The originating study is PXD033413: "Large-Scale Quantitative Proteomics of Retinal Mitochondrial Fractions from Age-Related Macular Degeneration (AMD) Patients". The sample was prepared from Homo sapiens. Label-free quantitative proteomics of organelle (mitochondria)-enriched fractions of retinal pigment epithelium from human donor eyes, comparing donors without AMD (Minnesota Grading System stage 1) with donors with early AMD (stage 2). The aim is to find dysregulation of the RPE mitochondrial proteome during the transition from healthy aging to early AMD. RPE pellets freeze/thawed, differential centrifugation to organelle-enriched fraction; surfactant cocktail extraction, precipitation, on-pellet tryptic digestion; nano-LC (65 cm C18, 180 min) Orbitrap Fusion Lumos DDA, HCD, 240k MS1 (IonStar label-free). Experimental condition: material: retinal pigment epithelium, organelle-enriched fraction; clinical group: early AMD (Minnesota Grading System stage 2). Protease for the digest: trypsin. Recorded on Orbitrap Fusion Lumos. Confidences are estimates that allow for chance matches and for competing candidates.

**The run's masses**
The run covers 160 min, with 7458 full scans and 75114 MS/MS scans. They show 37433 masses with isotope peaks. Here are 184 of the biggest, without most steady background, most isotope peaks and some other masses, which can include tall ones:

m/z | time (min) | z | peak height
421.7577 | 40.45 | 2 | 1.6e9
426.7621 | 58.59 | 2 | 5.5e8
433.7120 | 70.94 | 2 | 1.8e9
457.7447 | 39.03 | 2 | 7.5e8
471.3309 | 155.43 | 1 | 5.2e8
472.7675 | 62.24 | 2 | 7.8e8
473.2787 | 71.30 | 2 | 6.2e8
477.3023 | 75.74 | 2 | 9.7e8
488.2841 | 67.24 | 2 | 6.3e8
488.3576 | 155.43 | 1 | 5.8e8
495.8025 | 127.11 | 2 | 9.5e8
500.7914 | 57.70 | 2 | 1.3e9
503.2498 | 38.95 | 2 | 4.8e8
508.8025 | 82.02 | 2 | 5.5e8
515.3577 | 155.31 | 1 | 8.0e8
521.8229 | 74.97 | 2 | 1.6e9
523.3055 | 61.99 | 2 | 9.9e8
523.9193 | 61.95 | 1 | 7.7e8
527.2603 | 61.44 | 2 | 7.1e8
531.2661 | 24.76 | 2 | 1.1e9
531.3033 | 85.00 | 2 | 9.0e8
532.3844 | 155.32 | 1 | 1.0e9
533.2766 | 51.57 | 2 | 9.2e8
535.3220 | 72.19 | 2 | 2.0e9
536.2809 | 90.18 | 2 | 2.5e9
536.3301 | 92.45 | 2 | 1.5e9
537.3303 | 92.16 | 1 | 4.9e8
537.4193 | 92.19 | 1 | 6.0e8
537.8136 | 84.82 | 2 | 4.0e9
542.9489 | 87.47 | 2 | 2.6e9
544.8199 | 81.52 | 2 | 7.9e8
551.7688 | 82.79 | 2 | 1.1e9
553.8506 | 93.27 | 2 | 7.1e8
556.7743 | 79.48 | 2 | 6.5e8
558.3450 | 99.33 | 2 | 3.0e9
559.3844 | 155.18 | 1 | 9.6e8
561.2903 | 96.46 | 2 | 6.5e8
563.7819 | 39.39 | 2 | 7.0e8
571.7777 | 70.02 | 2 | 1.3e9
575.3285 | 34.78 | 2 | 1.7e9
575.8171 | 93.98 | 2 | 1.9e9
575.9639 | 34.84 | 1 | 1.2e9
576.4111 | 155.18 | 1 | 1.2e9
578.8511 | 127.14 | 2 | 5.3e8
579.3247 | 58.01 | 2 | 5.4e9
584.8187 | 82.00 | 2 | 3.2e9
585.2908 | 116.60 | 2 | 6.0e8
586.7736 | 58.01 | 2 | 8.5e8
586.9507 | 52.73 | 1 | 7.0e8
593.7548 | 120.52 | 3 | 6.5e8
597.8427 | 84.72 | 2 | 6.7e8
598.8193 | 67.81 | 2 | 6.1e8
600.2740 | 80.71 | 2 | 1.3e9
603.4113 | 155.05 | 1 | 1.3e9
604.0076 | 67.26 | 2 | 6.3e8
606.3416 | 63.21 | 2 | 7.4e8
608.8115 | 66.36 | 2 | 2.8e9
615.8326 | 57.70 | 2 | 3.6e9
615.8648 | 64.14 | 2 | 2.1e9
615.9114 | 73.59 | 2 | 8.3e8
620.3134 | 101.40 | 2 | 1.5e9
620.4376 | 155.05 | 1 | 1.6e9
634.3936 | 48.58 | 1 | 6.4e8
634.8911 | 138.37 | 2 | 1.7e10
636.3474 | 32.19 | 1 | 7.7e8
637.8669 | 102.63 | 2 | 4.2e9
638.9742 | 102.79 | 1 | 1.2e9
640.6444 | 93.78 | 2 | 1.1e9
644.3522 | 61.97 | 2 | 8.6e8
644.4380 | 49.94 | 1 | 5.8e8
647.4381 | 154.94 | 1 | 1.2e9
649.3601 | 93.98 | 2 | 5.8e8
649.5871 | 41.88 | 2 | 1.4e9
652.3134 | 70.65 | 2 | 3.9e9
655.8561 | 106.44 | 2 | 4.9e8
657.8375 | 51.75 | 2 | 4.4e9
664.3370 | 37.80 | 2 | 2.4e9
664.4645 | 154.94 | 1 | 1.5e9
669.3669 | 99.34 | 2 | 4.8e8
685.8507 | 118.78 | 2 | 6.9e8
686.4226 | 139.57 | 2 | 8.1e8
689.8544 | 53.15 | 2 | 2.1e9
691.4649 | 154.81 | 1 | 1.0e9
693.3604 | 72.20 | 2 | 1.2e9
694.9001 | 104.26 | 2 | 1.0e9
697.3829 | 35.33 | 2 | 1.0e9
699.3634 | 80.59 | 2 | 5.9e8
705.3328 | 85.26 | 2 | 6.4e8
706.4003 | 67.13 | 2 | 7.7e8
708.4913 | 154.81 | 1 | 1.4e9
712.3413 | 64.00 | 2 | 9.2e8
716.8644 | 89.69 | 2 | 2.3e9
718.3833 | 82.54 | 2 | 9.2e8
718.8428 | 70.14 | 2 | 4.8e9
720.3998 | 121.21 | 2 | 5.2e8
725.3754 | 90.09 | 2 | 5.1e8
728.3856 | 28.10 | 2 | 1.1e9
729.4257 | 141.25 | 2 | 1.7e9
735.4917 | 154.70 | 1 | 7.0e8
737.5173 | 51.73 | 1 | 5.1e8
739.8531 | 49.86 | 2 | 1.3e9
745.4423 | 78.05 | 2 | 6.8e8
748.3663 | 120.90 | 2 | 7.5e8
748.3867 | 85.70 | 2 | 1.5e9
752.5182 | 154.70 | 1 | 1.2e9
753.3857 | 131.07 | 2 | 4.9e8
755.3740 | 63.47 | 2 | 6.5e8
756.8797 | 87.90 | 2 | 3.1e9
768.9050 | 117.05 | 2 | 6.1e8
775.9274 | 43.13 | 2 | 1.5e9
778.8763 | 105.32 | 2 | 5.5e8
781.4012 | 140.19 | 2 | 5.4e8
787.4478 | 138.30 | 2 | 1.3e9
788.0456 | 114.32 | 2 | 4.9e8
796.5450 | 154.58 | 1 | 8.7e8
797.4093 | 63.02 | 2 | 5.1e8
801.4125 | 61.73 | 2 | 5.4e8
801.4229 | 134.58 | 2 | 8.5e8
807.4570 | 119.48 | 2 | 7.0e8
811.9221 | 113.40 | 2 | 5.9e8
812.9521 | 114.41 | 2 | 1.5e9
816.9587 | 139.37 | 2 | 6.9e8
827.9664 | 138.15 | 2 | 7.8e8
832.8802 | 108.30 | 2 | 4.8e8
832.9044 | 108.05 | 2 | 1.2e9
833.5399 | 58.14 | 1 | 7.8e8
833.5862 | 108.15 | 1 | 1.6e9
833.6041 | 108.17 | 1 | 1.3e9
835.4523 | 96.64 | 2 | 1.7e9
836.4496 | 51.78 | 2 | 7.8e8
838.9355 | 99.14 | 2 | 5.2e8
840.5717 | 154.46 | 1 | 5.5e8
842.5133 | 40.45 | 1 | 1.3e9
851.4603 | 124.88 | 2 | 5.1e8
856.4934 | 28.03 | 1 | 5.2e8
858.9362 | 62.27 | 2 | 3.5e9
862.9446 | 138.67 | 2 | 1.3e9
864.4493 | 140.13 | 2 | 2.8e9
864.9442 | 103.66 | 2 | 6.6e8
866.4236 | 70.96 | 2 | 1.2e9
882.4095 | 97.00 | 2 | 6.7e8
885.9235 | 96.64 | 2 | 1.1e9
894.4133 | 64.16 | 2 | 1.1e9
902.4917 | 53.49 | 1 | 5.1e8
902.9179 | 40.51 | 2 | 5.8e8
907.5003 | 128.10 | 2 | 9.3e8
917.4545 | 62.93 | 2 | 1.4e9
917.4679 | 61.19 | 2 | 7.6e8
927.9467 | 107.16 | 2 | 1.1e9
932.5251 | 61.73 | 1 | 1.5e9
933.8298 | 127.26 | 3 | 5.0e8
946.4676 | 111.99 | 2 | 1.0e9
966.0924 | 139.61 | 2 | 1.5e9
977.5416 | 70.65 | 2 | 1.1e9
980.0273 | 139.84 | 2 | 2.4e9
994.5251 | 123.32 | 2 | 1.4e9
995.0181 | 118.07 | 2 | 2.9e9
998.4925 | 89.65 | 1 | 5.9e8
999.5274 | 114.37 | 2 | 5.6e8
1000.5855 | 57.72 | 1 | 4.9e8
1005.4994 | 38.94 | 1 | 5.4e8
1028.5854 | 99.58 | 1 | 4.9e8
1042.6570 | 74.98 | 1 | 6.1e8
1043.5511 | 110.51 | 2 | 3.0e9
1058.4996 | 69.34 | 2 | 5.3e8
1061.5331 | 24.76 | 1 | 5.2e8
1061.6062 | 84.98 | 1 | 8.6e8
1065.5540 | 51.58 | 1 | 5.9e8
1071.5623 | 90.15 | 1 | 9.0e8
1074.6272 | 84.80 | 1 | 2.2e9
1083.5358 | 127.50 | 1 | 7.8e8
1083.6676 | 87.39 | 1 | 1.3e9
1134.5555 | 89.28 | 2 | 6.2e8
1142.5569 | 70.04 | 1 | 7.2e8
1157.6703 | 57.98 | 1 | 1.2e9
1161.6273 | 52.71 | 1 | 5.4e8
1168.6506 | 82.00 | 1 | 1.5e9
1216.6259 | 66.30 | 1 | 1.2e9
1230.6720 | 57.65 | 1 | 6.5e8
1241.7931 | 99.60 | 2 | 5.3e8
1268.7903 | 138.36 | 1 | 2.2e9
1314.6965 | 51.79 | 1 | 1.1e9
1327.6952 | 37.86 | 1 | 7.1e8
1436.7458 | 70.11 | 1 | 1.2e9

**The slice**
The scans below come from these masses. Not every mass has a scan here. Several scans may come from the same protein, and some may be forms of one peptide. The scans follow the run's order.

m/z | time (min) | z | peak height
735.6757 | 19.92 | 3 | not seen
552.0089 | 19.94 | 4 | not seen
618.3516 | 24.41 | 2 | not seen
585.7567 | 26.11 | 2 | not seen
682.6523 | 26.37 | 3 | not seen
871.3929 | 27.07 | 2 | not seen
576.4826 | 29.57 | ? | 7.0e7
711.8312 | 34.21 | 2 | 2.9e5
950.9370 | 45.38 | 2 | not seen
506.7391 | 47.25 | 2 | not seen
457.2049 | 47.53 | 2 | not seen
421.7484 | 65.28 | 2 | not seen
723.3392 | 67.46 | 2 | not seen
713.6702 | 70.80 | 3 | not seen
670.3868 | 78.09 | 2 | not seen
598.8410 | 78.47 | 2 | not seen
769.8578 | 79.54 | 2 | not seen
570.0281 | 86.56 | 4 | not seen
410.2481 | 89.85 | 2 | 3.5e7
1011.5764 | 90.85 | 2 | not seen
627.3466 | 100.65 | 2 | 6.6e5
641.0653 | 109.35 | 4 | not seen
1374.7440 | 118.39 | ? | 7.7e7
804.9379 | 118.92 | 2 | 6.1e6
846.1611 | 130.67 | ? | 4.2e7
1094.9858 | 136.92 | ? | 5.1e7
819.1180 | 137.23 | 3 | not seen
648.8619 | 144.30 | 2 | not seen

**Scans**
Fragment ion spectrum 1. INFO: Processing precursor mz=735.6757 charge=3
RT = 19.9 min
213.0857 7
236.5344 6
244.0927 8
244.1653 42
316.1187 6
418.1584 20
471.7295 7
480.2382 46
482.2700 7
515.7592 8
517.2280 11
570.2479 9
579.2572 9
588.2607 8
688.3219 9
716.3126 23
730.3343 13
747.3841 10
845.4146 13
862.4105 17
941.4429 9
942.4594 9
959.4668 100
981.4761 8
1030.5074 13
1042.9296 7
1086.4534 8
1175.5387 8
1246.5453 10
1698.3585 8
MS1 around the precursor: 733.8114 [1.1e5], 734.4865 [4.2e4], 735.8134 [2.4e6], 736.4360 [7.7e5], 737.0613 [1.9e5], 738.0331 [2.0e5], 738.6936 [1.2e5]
Labelled peaks:
y2 +PK	244.1653
y4 +TH	482.2700
y6 +QH	747.3841
y7 +D	862.4105
y8 +P	959.4668
y8++	480.2382
y9 +A	1030.5074
y9++	515.7592
b4	418.1584
b5 +V	517.2280
b12	1175.5387
b12++	588.2607
b13 +A	1246.5453
y8-H2O	941.4429
y8-NH3	942.4594
y8-NH3++	471.7295
b11-H2O	1086.4534
b12-H2O++	579.2572
int PD	213.0857
int QD	244.0927
int PDQHTH	716.3126
Best match: SSQDVKGEEGSAAPDQHTHPK
Conf.: 90%
From: Cyclic nucleotide-gated channel beta-1 (CNGB1, Q14028)

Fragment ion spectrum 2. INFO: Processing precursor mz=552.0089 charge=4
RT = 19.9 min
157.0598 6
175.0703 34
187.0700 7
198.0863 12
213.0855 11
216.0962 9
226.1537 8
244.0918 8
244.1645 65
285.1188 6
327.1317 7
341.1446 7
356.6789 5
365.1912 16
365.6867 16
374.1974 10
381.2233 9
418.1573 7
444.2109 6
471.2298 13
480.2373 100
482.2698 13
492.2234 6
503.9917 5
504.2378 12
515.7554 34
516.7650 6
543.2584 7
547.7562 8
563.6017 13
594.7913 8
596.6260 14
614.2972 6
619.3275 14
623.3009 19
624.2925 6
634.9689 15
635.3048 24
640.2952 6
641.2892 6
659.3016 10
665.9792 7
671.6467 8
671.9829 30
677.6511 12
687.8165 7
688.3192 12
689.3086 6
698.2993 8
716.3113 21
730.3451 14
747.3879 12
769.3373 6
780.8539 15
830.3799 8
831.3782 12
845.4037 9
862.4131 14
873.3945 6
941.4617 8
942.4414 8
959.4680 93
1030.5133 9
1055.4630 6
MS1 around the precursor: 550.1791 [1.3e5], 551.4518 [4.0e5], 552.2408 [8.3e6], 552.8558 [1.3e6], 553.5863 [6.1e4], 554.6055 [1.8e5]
The same neutral mass as scan 1, in a different charge state and at about the same time. The peaks in common include scan 1's y2, y4, y6, y7, y8, y8++, y9 and y9++.
Labelled peaks:
y2 +PK	244.1645
y3 +H	381.2233
y4 +T	482.2698
y5 +H	619.3275
y6 +Q	747.3879
y6++	374.1974
y7 +D	862.4131
y8 +P	959.4680
y8++	480.2373
y9 +A	1030.5133
y9++	515.7554
y11++ +SA	594.7913
y12++ +G	623.3009
y13++ +E	687.8165
y15++ +GE	780.8539
y16+++ +K	563.6017
y17+++ +V	596.6260
y18+++ +D	634.9689
y19+++ +Q	677.6511
b2 +SS	175.0703
b4 +QD	418.1573
b8	831.3782
y2-H2O	226.1537
y6-H2O++	365.1912
y6-NH3++	365.6867
y8-H2O	941.4617
y8-NH3	942.4414
y8-H2O++	471.2298
y12-H2O++	614.2972
b2-H2O	157.0598
b3-H2O	285.1188
parent-NH3++++	547.7562
int GE	187.0700
int SQ-H2O	198.0863
int PD	213.0855
int SQ	216.0962
int QD	244.0918
int PDQ	341.1446
int KGEE	444.2109
int PDQHTH	716.3113
y18+++ M+1	635.3048
Best match: SSQDVKGEEGSAAPDQHTHPK
Conf.: 99%
From: Cyclic nucleotide-gated channel beta-1 (CNGB1, Q14028)

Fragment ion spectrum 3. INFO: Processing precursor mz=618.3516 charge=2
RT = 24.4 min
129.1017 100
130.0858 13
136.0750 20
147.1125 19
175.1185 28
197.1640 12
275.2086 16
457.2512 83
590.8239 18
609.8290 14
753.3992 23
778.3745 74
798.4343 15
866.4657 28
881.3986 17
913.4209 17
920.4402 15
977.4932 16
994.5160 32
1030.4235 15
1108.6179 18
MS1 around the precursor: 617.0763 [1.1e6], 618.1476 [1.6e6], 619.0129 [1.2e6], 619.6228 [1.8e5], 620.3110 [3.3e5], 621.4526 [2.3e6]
Labelled peaks:
y1 +K	147.1125
y2 +K	275.2086
y7	866.4657
y8 +Q	994.5160
b7	798.4343
y1-H2O	129.1017
y1-NH3	130.0858
y8-NH3	977.4932
parent-NH3++	609.8290
Y immonium	136.0750
Best match: KIQGIEEYKK
Conf.: 99%
From: Cytoplasmic dynein 1 light intermediate chain 1 (DYNC1LI1, Q9Y6G9)

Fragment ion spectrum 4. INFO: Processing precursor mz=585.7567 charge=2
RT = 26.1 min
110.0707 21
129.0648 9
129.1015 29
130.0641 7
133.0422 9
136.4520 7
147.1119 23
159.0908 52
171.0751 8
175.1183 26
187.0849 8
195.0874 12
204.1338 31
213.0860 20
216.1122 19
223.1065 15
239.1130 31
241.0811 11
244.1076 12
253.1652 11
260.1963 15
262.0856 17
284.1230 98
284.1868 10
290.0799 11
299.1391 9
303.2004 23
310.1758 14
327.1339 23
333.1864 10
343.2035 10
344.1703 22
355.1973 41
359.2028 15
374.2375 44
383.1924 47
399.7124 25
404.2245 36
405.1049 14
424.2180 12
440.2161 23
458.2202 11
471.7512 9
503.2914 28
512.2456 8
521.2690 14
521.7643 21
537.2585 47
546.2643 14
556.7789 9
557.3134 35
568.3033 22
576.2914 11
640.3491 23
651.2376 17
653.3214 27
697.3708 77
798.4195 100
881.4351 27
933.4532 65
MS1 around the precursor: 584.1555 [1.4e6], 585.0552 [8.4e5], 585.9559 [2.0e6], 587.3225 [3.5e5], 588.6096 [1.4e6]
Labelled peaks:
y1 +K	147.1119
y2 +Y	310.1758
y3 +N	424.2180
y5 +TQ	653.3214
y7 +DI	881.4351
b2 +C[Carbamidomethyl]E	290.0799
b3 +D	405.1049
y1-H2O	129.1015
a1	133.0422
a2	262.0856
Best match: C[Carbamidomethyl]EDITQNYK
Conf.: 90%
From: Protein 4.2 (EPB42, P16452)

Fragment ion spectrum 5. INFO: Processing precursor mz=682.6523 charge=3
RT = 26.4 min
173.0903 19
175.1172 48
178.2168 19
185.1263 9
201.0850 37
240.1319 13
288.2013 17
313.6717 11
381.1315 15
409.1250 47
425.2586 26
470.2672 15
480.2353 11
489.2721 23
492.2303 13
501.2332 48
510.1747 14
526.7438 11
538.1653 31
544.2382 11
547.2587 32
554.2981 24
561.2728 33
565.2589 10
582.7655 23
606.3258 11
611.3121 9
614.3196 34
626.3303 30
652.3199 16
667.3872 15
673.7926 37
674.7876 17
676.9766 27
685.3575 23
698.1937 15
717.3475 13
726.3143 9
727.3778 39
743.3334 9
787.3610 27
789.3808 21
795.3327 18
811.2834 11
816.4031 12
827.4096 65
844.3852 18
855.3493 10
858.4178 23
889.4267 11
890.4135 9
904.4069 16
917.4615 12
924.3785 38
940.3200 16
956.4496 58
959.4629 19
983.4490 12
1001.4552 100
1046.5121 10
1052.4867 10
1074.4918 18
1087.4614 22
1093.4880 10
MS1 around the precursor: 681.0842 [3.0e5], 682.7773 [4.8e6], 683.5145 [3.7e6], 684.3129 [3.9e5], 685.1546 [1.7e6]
Labelled peaks:
y1 +R	175.1172
y2 +L	288.2013
y4 +NS	489.2721
y5 +H	626.3303
y5++	313.6717
y6 +T	727.3778
y7 +M	858.4178
y8 +T	959.4629
y8++	480.2353
y9 +D	1074.4918
y13++	743.3334
b5	561.2728
b7 +PE	787.3610
b8 +G	844.3852
b10 +QD	1087.4614
b10++	544.2382
parent-NH3+++	676.9766
Best match: RPYGSPEGQDTMTHNSLR
Conf.: 99%
From: Polypeptide N-acetylgalactosaminyltransferase 11 (GALNT11, Q8NCW6)
Another precursor seems to contribute: GLVHAAGPGQDSGSQAGSPPTR, charge 3, m/z 683.00; its peaks: y4 470.2672, b7 606.3258, y6 614.3196, y7 685.3575

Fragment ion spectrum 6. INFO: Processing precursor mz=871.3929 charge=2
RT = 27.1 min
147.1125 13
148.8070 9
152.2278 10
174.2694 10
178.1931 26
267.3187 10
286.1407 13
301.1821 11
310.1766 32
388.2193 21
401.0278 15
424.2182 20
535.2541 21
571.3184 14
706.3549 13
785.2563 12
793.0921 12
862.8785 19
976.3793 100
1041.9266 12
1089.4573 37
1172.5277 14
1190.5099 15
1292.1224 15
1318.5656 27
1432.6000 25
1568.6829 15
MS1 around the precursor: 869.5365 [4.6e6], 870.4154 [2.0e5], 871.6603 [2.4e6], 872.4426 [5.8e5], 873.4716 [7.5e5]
Against scan 4, this peptide measures about 571.27 Da heavier. The peaks in common include that scan's y1, y2 and y3. Moved by the same mass: that scan's b3 to 976.3793 (b9 here).
Labelled peaks:
y1 +K	147.1125
y2 +Y	310.1766
y3 +N	424.2182
b9	976.3793
b10 +I	1089.4573
b11 +T	1190.5099
b12 +Q	1318.5656
b13 +N	1432.6000
y4-NH3	535.2541
parent-NH3++	862.8785
Best match: GVGSDRC[Carbamidomethyl]EDITQNYK
Conf.: 90%
From: Protein 4.2 (EPB42, P16452)

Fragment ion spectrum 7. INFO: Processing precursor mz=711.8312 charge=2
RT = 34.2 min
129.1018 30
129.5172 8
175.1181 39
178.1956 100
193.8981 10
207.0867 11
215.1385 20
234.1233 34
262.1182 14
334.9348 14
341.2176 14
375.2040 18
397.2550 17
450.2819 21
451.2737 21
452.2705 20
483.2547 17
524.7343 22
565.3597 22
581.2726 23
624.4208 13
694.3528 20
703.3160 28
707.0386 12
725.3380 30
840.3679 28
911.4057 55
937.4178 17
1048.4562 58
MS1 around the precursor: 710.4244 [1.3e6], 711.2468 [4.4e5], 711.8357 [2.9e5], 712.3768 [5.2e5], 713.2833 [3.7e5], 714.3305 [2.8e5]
Labelled peaks:
y1 +R	175.1181
y3 +KF	450.2819
y5 +C[Carbamidomethyl]D	725.3380
y6 +D	840.3679
y7 +A	911.4057
y8 +H	1048.4562
y8++	524.7343
y9++ +L	581.2726
b2 +NF	262.1182
b3 +L	375.2040
a2	234.1233
parent-NH3++	703.3160
Best match: NFLHADC[Carbamidomethyl]DKFR
Conf.: 99%
From: Endoplasmic reticulum resident protein 44 (ERP44, Q9BS26)

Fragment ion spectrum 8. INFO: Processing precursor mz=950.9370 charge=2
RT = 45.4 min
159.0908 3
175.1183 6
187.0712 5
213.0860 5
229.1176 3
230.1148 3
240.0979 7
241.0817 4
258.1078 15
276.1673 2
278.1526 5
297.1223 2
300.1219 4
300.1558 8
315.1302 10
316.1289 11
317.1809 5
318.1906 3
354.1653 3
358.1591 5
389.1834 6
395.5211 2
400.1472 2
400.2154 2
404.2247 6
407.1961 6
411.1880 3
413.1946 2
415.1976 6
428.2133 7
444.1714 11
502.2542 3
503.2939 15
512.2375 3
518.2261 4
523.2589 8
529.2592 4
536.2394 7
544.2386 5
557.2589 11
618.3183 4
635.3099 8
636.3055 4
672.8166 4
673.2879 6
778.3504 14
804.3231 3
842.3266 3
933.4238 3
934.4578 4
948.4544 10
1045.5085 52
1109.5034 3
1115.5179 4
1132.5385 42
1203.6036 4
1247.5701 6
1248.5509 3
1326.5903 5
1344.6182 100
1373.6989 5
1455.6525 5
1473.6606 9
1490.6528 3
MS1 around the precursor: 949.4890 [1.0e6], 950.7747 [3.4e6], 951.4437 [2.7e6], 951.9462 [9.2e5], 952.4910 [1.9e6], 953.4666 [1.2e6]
Labelled peaks:
y1 +R	175.1183
y2 +T	276.1673
y3 +Q	404.2247
y4 +V	503.2939
y5 +D	618.3183
y6 +C[Carbamidomethyl]	778.3504
y8 +GI	948.4544
y9 +P	1045.5085
y9++	523.2589
y10 +S	1132.5385
y11 +D	1247.5701
y12 +P	1344.6182
y12++	672.8166
y13 +E	1473.6606
b3 +IGE	300.1558
b4 +Q	428.2133
b5 +E	557.2589
y10-NH3	1115.5179
y13-H2O	1455.6525
b4-NH3	411.1880
b6-H2O	636.3055
a4	400.2154
a5	529.2592
int GE	187.0712
int PD	213.0860
int QT	230.1148
int EQ-H2O	240.0979
int EQ	258.1078
int GEQ	315.1302
int GEQE	444.1714
Best match: IGEQEPDSPGIC[Carbamidomethyl]DVQTR
Conf.: 99%
From: a variant or close relative of Cyclic nucleotide-gated channel beta-1 (CNGB1, Q14028)

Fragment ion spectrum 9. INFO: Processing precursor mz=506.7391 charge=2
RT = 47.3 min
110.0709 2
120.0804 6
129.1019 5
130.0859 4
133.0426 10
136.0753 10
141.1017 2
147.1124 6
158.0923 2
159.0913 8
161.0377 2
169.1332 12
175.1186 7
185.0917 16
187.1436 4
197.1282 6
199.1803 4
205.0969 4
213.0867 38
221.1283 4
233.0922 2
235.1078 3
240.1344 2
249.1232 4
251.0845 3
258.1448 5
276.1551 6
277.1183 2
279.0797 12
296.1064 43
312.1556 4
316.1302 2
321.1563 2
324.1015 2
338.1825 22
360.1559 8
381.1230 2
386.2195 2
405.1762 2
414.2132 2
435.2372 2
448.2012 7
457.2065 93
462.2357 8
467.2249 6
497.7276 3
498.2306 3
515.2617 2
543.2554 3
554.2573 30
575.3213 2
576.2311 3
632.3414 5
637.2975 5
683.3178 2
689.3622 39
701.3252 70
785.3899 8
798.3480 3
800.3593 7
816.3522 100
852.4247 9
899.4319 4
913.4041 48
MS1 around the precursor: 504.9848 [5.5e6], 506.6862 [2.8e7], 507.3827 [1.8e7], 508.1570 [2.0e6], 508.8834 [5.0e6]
Labelled peaks:
y1 +R	175.1186
y2 +Y	338.1825
y3 +E	467.2249
y4 +S	554.2573
y5 +F	701.3252
y6 +D	816.3522
y7 +P	913.4041
y7++	457.2065
b2 +VP	197.1282
b3 +D	312.1556
y1-NH3	158.0923
y2-NH3	321.1563
y5-H2O	683.3178
y6-H2O	798.3480
y7-H2O++	448.2012
a2	169.1332
parent-NH3++	498.2306
int PD-CO	185.0917
int PD	213.0867
int FS	235.1078
int PDF	360.1559
int PDFSE	576.2311
F immonium	120.0804
Y immonium	136.0753
Best match: VPDFSEYR
Conf.: 99%
From: Cytochrome b-c1 complex subunit Rieske, mitochondrial (UQCRFS1, P47985) (or a close relative)
Another precursor seems to contribute: C[Carbamidomethyl]YGGLWEK, charge 2, m/z 506.73; its peaks: y1 147.1124, y2 276.1551, b2 324.1015, b3 381.1230, y3 462.2357, y4 575.3213, y5 632.3414, y6 689.3622, y7 852.4247

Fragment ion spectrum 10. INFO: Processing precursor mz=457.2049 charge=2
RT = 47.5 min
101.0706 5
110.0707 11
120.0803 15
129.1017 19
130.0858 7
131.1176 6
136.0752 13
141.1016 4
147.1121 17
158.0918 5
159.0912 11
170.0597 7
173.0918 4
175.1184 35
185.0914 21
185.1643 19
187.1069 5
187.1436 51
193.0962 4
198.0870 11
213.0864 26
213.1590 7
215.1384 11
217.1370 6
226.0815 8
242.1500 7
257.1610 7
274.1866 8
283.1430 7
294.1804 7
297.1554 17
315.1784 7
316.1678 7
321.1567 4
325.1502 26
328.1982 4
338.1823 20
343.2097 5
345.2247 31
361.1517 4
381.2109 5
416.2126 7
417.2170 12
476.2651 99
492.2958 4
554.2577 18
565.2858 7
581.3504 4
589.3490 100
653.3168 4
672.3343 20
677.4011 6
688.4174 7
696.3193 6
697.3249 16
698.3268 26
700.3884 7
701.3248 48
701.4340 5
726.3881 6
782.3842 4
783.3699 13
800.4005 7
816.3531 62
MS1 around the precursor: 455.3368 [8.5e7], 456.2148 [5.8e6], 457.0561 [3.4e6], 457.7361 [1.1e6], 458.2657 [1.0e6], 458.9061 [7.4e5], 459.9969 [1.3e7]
Against scan 9, the neutral mass is about 99.07 Da lighter. Shared peaks include that scan's y1, y2, y4, y5 and y6. Shifted by that mass: scan 9's b3 to 213.0864 (b2 here).
Labelled peaks:
y1 +R	175.1184
y2 +Y	338.1823
y4 +SE	554.2577
y5 +F	701.3248
y6 +D	816.3531
b2 +PD	213.0864
y1-NH3	158.0918
y2-NH3	321.1567
a2	185.0914
F immonium	120.0803
Y immonium	136.0752
Best match: PDFSEYR
Conf.: 98%
From: Cytochrome b-c1 complex subunit Rieske, mitochondrial (UQCRFS1, P47985) (or a close relative)

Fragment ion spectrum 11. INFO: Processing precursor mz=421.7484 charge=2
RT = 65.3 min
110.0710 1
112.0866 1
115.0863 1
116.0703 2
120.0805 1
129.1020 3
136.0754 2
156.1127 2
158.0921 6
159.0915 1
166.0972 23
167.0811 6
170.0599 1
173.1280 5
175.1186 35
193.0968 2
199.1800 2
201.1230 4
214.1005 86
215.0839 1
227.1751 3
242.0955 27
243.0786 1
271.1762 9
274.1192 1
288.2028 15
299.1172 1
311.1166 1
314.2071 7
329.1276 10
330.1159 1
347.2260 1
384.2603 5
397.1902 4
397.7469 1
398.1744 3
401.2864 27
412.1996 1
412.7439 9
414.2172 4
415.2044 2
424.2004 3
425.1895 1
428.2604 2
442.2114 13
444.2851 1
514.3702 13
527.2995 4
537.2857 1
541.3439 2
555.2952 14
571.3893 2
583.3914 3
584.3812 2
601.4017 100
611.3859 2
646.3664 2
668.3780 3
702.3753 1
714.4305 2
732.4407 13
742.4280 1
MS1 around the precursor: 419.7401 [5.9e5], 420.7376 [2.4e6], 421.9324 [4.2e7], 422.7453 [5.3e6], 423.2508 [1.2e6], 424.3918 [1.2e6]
Labelled peaks:
y1 +R	175.1186
y2 +I	288.2028
y3 +L	401.2864
b4	442.2114
b5 +L	555.2952
b6 +I	668.3780
y1-NH3	158.0921
y2-NH3	271.1762
y3-NH3	384.2603
b4-H2O	424.2004
b4-NH3	425.1895
b5-H2O	537.2857
a4	414.2172
a5	527.2995
parent-H2O++	412.7439
R-NH3 immonium	112.0866
Best match: PMVNLIR
Conf.: 60%
Competing matches: something else (confidence 40%)

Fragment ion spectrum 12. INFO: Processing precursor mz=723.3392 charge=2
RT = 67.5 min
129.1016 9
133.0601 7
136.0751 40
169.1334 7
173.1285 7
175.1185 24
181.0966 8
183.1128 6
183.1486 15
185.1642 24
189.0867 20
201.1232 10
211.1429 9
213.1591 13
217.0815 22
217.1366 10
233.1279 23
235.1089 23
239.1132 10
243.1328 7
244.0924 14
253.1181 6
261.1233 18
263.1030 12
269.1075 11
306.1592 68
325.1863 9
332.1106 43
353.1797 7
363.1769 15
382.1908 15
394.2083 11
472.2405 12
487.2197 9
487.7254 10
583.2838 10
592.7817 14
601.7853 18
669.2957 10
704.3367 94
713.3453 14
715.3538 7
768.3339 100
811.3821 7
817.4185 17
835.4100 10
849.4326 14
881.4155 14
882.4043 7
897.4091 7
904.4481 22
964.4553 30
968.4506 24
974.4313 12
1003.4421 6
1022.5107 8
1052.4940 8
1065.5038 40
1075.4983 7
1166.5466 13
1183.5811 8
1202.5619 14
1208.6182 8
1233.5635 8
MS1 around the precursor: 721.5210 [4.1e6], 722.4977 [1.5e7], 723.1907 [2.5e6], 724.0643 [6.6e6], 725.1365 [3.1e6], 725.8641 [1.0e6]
Labelled peaks:
y1 +R	175.1185
y7	882.4043
b2 +FS	235.1089
b7	768.3339
b8 +I	881.4155
b8-CH4SO	817.4185
Best match: FSSELGM[Oxidation]IFNER
Conf.: 90%
From: Polypeptide N-acetylgalactosaminyltransferase 11 (GALNT11, Q8NCW6)

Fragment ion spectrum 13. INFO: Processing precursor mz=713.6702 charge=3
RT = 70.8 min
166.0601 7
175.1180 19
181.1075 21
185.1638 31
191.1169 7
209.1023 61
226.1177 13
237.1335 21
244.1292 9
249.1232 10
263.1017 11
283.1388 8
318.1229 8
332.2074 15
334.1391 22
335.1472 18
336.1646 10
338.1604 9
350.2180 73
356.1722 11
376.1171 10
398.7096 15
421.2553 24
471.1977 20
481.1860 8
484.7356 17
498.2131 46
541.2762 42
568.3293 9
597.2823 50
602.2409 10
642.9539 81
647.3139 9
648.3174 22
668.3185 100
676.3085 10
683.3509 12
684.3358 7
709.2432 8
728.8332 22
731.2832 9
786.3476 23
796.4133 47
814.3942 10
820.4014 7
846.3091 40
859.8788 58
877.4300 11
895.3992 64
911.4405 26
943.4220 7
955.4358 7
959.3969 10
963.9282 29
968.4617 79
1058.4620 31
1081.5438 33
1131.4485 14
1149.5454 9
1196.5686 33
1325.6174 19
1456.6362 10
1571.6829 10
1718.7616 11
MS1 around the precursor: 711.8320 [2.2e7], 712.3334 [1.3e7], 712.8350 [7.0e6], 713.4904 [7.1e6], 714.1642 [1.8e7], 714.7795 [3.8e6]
Labelled peaks:
y1 +R	175.1180
y2 +C[Carbamidomethyl]	335.1472
y3 +Y	498.2131
y4 +V	597.2823
y5 +A	668.3185
y6 +K	796.4133
y6++	398.7096
y7 +D	911.4405
y8 +G	968.4617
y8++	484.7356
y9 +L	1081.5438
y9++	541.2762
y10 +D	1196.5686
y11 +E	1325.6174
y12++ +M	728.8332
y13 +D	1571.6829
y13++	786.3476
y14 +F	1718.7616
y14++	859.8788
y15++ +A	895.3992
y16++ +H	963.9282
y16+++	642.9539
b3 +IVH	350.2180
b4 +A	421.2553
b5 +F	568.3293
b6 +D	683.3509
b7 +M	814.3942
b9 +ED	1058.4620
y2-NH3	318.1229
y3-NH3	481.1860
b3-H2O	332.2074
a2	185.1638
int HA-CO	181.1075
int HA	209.1023
int VH	237.1335
int DK	244.1292
int FD	263.1017
int AFD	334.1391
int HAF	356.1722
int DME	376.1171
int HAFD	471.1977
Best match: IVHAFDMEDLGDKAVYC[Carbamidomethyl]R
Conf.: 99%
From: CDGSH iron-sulfur domain-containing protein 1 (CISD1, Q9NZ45)

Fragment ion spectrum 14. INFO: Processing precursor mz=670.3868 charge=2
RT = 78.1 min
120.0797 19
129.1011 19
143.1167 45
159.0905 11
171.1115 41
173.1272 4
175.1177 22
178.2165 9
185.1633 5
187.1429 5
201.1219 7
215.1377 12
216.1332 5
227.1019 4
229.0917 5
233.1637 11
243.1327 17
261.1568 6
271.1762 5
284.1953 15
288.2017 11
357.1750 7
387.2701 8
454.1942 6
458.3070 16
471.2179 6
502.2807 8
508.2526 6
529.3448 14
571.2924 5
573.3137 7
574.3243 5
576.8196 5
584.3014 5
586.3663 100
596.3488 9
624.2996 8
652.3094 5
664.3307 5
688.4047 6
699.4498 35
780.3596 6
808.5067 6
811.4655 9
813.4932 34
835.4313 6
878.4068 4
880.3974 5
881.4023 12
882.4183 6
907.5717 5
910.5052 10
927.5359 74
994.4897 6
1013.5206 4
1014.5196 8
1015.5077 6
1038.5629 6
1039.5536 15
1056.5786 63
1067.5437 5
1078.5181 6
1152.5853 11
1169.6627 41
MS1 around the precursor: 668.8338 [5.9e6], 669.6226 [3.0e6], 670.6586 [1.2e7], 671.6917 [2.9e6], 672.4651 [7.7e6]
Labelled peaks:
y1 +R	175.1177
y2 +L	288.2017
y3 +V	387.2701
y4 +A	458.3070
y5 +A	529.3448
y6 +G	586.3663
y7 +L	699.4498
y8 +N	813.4932
y9 +N	927.5359
y10 +E	1056.5786
y11 +L	1169.6627
b2 +AV	171.1115
b3 +L	284.1953
y2-NH3	271.1762
y9-NH3	910.5052
y10-H2O	1038.5629
y10-NH3	1039.5536
y11-NH3++	576.8196
b6-NH3	624.2996
a2	143.1167
int LE-CO	215.1377
int NN	229.0917
int LE	243.1327
int LEN	357.1750
int LENN	471.2179
Best match: AVLENNLGAAVLR
Conf.: 99%
From: Methionine adenosyltransferase 2 subunit beta (MAT2B, Q9NZL9)

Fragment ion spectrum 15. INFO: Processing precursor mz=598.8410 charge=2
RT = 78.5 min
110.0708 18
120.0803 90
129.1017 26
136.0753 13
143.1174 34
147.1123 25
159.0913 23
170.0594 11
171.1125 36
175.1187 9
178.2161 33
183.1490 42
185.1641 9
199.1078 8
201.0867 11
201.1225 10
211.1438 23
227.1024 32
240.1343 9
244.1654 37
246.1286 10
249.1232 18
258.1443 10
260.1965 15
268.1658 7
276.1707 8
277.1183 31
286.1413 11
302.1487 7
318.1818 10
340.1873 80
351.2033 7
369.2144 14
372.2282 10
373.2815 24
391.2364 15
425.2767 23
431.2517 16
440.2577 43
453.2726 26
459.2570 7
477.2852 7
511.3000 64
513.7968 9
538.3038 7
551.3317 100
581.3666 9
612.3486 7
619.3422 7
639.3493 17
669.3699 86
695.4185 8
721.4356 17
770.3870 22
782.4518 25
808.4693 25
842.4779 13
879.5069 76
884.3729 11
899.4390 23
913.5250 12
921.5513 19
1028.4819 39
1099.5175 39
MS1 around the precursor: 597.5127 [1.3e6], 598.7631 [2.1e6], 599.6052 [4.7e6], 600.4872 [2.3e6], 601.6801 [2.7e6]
Labelled peaks:
y1 +R	175.1187
y5	511.3000
y6 +T	612.3486
y7 +G	669.3699
y8 +I	782.4518
y9 +P	879.5069
y9++	440.2577
y10++ +F	513.7968
b2 +LG	171.1125
b3 +F	318.1818
y9-H2O++	431.2517
a2	143.1174
int APA	240.1343
int PIG	268.1658
int GFP	302.1487
int PIGT	369.2144
F immonium	120.0803
Best match: LGFPIGTPAPAR
Conf.: 99%
From: KICSTOR complex protein SZT2 (SZT2, Q5T011)
Another precursor seems to contribute: VAEEMTFFPK, charge 2, m/z 599.79; its peaks: y1 147.1123, y2 244.1654, y3 391.2364, y4 538.3038, y5 639.3493, y6 770.3870, y7 899.4390, y8 1028.4819, y9 1099.5175

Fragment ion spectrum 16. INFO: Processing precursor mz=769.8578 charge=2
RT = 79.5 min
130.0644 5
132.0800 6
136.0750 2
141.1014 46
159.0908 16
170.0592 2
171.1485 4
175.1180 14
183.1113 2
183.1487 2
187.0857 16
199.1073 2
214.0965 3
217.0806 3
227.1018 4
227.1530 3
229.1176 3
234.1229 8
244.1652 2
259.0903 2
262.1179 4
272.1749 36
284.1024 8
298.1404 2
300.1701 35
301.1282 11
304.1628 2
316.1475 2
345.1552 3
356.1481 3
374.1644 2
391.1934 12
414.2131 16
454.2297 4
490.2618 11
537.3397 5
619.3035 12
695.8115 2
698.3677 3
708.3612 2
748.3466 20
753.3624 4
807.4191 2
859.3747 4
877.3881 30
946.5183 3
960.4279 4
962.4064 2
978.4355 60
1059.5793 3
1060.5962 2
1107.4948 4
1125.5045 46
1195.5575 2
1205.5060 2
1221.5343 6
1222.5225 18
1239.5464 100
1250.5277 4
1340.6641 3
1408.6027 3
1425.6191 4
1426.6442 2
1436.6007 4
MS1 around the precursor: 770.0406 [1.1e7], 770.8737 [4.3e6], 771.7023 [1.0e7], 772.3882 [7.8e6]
Labelled peaks:
y1 +R	175.1180
y2 +E	304.1628
y3 +S	391.1934
y4 +V	490.2618
y5 +E	619.3035
y6 +E	748.3466
y7 +E	877.3881
y8 +T	978.4355
y9 +F	1125.5045
y10 +N	1239.5464
y11 +W	1425.6191
b2 +LW	300.1701
b3 +N	414.2131
y3-NH3	374.1644
y7-H2O	859.3747
y8-H2O	960.4279
y9-H2O	1107.4948
y10-H2O	1221.5343
y10-NH3	1222.5225
y11-NH3	1408.6027
a2	272.1749
int SE	217.0806
int EV	229.1176
int NF-CO	234.1229
int EE	259.0903
int NF	262.1179
int EVS-H2O	298.1404
int WN	301.1282
int EVS	316.1475
W immonium	159.0908
Best match: LWNFTEEEVSER
Conf.: 99%
From: Protein odr-4 homolog (ODR4, Q5SWX8)

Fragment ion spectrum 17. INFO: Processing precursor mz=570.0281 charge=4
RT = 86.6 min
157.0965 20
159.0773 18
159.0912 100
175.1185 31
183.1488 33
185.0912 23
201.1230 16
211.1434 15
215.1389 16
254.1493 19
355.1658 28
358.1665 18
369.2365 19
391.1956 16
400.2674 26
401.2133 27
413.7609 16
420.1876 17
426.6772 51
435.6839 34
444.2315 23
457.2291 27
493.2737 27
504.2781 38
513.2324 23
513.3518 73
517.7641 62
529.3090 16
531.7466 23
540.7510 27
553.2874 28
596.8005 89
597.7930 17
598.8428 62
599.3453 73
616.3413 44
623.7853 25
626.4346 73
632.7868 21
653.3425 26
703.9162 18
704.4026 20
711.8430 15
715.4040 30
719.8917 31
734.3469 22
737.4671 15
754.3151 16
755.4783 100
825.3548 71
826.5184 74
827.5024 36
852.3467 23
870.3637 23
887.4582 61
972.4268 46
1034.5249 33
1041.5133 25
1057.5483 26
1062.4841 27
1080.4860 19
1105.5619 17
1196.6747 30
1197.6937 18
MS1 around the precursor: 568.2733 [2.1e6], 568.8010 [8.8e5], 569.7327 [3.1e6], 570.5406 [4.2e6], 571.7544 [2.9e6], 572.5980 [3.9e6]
Labelled peaks:
y1 +R	175.1185
y3 +PE	401.2133
y4 +K	529.3090
y5 +S	616.3413
y6 +V	715.4040
y8 +GD	887.4582
y8++	444.2315
y9 +F	1034.5249
y9++	517.7641
y10 +A	1105.5619
y10++	553.2874
y11++ +S	596.8005
y12++ +L	653.3425
b6	754.3151
b7 +A	825.3548
b8 +F	972.4268
Best match: ILHDDC[Carbamidomethyl]AFLSAFGDVSKPER
Conf.: 99%
From: Endoplasmic reticulum resident protein 44 (ERP44, Q9BS26)

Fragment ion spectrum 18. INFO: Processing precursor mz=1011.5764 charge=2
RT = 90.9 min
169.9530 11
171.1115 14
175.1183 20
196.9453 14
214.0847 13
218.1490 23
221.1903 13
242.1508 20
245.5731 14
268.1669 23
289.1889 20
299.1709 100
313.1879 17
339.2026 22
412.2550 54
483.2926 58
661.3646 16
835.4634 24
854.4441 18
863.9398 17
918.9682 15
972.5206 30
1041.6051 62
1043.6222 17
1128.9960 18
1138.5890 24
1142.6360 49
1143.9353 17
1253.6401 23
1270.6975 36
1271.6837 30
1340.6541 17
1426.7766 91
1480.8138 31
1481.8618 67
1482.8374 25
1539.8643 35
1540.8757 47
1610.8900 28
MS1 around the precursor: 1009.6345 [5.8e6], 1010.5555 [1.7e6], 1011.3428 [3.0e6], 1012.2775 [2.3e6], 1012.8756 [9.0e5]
Labelled peaks:
y2 +AK	218.1490
y3 +A	289.1889
y8	835.4634
y9 +H	972.5206
y11 +AV	1142.6360
y12 +Q	1270.6975
y14 +GV	1426.7766
y15 +I	1539.8643
y16 +A	1610.8900
b2 +AV	171.1115
b3 +Q	299.1709
b4 +L	412.2550
b5 +A	483.2926
y12-NH3	1253.6401
int QL	242.1508
int QLA	313.1879
y15 M+1	1540.8757
Best match: AVQLAIGVQAVHYNGVLAAK
Conf.: 99%
From: Protein 4.2 (EPB42, P16452)

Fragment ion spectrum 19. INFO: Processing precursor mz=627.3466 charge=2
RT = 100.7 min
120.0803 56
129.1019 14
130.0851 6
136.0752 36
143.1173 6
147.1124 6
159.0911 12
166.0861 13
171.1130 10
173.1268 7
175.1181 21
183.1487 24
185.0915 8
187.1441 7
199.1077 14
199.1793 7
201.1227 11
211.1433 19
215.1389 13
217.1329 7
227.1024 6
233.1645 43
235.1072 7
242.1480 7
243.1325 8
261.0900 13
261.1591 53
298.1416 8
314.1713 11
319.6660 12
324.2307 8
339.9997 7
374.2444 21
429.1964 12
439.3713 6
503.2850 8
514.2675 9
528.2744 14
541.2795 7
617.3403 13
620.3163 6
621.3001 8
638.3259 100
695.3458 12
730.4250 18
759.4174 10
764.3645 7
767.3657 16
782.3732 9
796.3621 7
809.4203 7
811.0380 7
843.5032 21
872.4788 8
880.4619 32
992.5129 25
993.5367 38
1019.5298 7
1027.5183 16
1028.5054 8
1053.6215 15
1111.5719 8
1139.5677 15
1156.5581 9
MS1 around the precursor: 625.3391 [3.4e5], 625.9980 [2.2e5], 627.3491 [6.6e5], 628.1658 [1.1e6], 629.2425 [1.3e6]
Labelled peaks:
y1 +R	175.1181
y5	541.2795
y6 +P	638.3259
y6++	319.6660
y7 +E	767.3657
y8 +L	880.4619
y9 +L	993.5367
b2 +LF	261.1591
b3 +L	374.2444
y6-H2O	620.3163
y6-NH3	621.3001
a2	233.1645
int EP-CO	199.1077
int LE-CO	215.1389
int EP	227.1024
int LE	243.1325
int FLLE	503.2850
F immonium	120.0803
Best match: LFLLEPPGPDR
Conf.: 99%
From: KICSTOR complex protein SZT2 (SZT2, Q5T011)

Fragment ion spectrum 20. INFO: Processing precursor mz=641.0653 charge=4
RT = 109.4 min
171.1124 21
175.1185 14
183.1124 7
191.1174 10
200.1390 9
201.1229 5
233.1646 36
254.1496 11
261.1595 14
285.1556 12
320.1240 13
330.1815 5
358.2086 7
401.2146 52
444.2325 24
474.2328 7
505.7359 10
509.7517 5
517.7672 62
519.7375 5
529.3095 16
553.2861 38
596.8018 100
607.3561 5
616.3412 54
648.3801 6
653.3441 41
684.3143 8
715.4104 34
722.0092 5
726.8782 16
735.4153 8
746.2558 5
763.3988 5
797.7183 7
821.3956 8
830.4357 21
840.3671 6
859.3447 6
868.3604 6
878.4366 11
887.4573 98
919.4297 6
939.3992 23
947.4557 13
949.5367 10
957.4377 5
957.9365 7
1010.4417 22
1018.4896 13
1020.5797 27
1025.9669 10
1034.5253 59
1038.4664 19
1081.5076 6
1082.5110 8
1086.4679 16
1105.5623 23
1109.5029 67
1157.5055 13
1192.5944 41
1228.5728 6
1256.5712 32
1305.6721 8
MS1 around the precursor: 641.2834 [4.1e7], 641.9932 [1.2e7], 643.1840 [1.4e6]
Against scan 17, the neutral mass is about 284.15 Da heavier. The peaks in common include scan 17's y8, y8++, y9, y9++, y10, y10++, y11++ and y12++. Shifted by that mass: scan 17's b6 to 1038.4664 (b9 here), b7 to 1109.5029 (b10 here), b8 to 1256.5712 (b11 here).
Labelled peaks:
y1 +R	175.1185
y3 +PE	401.2146
y4 +K	529.3095
y5 +S	616.3412
y6 +V	715.4104
y6++	358.2086
y7 +D	830.4357
y8 +G	887.4573
y8++	444.2325
y9 +F	1034.5253
y9++	517.7672
y10 +A	1105.5623
y10++	553.2861
y11 +S	1192.5944
y11++	596.8018
y12 +L	1305.6721
y12++	653.3441
y13++ +F	726.8782
y17++	957.4377
y18++ +H	1025.9669
y18+++	684.3143
y19++ +L	1082.5110
y19+++	722.0092
y21+++ +NI	797.7183
y22+++ +A	821.3956
b2 +VA	171.1124
b3 +N	285.1556
b6 +ILH	648.3801
b8 +DD	878.4366
b9 +C[Carbamidomethyl]	1038.4664
b9++	519.7375
b10 +A	1109.5029
b11 +F	1256.5712
a10	1081.5076
a11	1228.5728
int LS-H2O	183.1124
int LS	201.1229
int FL-CO	233.1646
int FL	261.1595
int FGD	320.1240
y17++ M+1	957.9365
Best match: VANILHDDC[Carbamidomethyl]AFLSAFGDVSKPER
Conf.: 99%
From: Endoplasmic reticulum resident protein 44 (ERP44, Q9BS26)

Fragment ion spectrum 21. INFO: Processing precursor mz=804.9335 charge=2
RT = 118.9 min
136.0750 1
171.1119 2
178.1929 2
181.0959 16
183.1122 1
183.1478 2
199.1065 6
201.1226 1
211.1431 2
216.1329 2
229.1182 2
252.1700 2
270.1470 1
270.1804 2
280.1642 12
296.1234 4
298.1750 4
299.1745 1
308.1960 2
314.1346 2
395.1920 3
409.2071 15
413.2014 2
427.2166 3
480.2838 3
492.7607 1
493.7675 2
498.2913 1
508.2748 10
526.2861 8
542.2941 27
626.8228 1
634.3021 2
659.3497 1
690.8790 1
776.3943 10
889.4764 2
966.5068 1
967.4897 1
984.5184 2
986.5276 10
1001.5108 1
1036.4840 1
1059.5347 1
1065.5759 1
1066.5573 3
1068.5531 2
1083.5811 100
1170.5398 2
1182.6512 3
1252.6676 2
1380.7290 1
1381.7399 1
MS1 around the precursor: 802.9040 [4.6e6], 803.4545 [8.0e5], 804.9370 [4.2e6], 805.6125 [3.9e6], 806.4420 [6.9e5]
Labelled peaks:
y6	776.3943
y7 +L	889.4764
y8 +P	986.5276
y8++	493.7675
y9 +P	1083.5811
y9++	542.2941
y10 +V	1182.6512
y12++ +PT	690.8790
b2 +LD	229.1182
b4 +PT	427.2166
b5 +V	526.2861
y9-H2O	1065.5759
y9-NH3	1066.5573
b4-H2O	409.2071
b5-H2O	508.2748
a2	201.1226
a3	298.1750
a5	498.2913
int PT-CO	171.1119
int PT-H2O	181.0959
int PL-CO	183.1478
int PT	199.1065
int PL	211.1431
int DPT-H2O	296.1234
int PPL	308.1960
int DPT	314.1346
int DPTV	413.2014
Best match: LDPTVPPLPFREEV
Conf.: 90%
From: Fatty-acid amide hydrolase 1 (FAAH, O00519)

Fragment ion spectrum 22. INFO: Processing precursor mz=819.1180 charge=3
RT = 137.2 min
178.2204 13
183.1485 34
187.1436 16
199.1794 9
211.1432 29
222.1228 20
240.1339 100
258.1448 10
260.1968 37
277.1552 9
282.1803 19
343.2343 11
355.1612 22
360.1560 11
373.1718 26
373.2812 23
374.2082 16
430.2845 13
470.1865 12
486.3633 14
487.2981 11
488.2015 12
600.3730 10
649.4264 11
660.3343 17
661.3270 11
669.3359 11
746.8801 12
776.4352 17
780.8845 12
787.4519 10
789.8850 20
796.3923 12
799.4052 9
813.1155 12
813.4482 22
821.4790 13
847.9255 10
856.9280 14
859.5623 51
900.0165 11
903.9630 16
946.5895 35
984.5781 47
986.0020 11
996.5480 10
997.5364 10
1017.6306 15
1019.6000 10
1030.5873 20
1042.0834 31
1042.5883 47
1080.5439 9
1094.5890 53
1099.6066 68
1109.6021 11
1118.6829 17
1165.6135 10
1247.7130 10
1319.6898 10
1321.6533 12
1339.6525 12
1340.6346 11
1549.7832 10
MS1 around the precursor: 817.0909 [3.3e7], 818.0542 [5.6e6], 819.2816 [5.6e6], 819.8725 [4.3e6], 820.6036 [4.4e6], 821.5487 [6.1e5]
Labelled peaks:
y2 +LK	260.1968
y3 +L	373.2812
y3++	187.1436
y4 +L	486.3633
y5 +Y	649.4264
y7 +PL	859.5623
y7++	430.2845
y8 +S	946.5895
y9 +A	1017.6306
y10 +T	1118.6829
y11 +E	1247.7130
y15++	821.4790
y18++ +GIR	984.5781
y19++ +N[Deamidated]	1042.0834
y20++ +D	1099.6066
b2 +EK	258.1448
b3 +D	373.1718
b4 +N[Deamidated]	488.2015
b12++	669.3359
b17++	903.9630
b2-H2O	240.1339
b3-H2O	355.1612
b4-H2O	470.1865
b7-H2O	796.3923
b12-H2O++	660.3343
b15-H2O++	789.8850
parent-H2O+++	813.1155
parent-NH3+++	813.4482
int PL-CO	183.1485
int PL	211.1432
int LY	277.1552
int PLY	374.2082
int PLYLL	600.3730
y19++ M+1	1042.5883
Best match: EKDN[Deamidated]GIRPPSLETASPLYLLLK
Conf.: 99%
From: Protein 4.2 (EPB42, P16452)

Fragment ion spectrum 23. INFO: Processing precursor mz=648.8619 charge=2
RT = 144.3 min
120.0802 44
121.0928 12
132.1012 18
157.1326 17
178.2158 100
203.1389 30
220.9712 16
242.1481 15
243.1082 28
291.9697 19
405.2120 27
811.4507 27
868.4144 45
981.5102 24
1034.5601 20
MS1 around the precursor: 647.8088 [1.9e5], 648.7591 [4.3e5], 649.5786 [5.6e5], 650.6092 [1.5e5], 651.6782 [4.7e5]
Labelled peaks:
y1 +I	132.1012
y2 +A	203.1389
b8	868.4144
b9 +L	981.5102
Best match: WVGGPEIELIAI
Conf.: 90%
From: T-complex protein 1 subunit epsilon (CCT5, P48643)

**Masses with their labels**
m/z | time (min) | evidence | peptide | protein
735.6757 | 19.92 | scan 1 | SSQDVKGEEGSAAPDQHTHPK | CNGB1
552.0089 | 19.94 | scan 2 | SSQDVKGEEGSAAPDQHTHPK | CNGB1
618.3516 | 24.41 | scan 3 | KIQGIEEYKK | DYNC1LI1
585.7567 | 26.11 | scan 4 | C[Carbamidomethyl]EDITQNYK | EPB42
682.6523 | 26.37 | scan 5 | RPYGSPEGQDTMTHNSLR | GALNT11
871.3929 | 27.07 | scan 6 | GVGSDRC[Carbamidomethyl]EDITQNYK | EPB42
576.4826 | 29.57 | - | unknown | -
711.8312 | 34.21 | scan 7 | NFLHADC[Carbamidomethyl]DKFR | ERP44
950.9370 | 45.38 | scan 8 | IGEQEPDSPGIC[Carbamidomethyl]DVQTR | a variant or close relative of CNGB1
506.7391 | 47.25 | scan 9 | VPDFSEYR | UQCRFS1 (or a close relative)
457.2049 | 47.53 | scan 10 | PDFSEYR | UQCRFS1 (or a close relative)
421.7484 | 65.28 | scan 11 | PMVNLIR (uncertain) | -
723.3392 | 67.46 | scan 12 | FSSELGM[Oxidation]IFNER | GALNT11
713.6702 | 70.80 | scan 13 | IVHAFDMEDLGDKAVYC[Carbamidomethyl]R | CISD1
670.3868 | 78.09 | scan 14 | AVLENNLGAAVLR | MAT2B
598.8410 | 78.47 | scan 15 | LGFPIGTPAPAR | SZT2
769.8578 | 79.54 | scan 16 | LWNFTEEEVSER | ODR4
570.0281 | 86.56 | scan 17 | ILHDDC[Carbamidomethyl]AFLSAFGDVSKPER | ERP44
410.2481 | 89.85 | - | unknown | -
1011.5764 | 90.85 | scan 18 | AVQLAIGVQAVHYNGVLAAK | EPB42
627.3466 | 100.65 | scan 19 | LFLLEPPGPDR | SZT2
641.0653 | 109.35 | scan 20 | VANILHDDC[Carbamidomethyl]AFLSAFGDVSKPER | ERP44
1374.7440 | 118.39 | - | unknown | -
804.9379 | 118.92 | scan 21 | LDPTVPPLPFREEV | FAAH
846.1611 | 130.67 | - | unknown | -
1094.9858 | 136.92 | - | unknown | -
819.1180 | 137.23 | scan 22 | EKDN[Deamidated]GIRPPSLETASPLYLLLK | EPB42
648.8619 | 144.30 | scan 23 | WVGGPEIELIAI | CCT5

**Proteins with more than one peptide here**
- Scans 1, 2 and 8: 2 peptides of Cyclic nucleotide-gated channel beta-1 (CNGB1, Q14028) or of its close relatives.
- Scans 4, 6, 18 and 22: 4 peptides of Protein 4.2 (EPB42, P16452). These scans cover residues 422-436, 459-480 and 506-525 of its 691 residues.
- Scans 5 and 12: 2 peptides of Polypeptide N-acetylgalactosaminyltransferase 11 (GALNT11, Q8NCW6). These scans cover residues 94-105 and 384-401 of its 608 residues.
- Scans 7, 17 and 20: 3 peptides of Endoplasmic reticulum resident protein 44 (ERP44, Q9BS26). These scans cover residues 181-203 and 295-305 of its 406 residues.
- Scans 9 and 10: 2 peptides of Cytochrome b-c1 complex subunit Rieske, mitochondrial (UQCRFS1, P47985). These scans cover residues 85-92 of its 274 residues. Each could also come from a close relative.
- Scans 15 and 19: 2 peptides of KICSTOR complex protein SZT2 (SZT2, Q5T011). These scans cover residues 666-677 and 3282-3292 of its 3432 residues.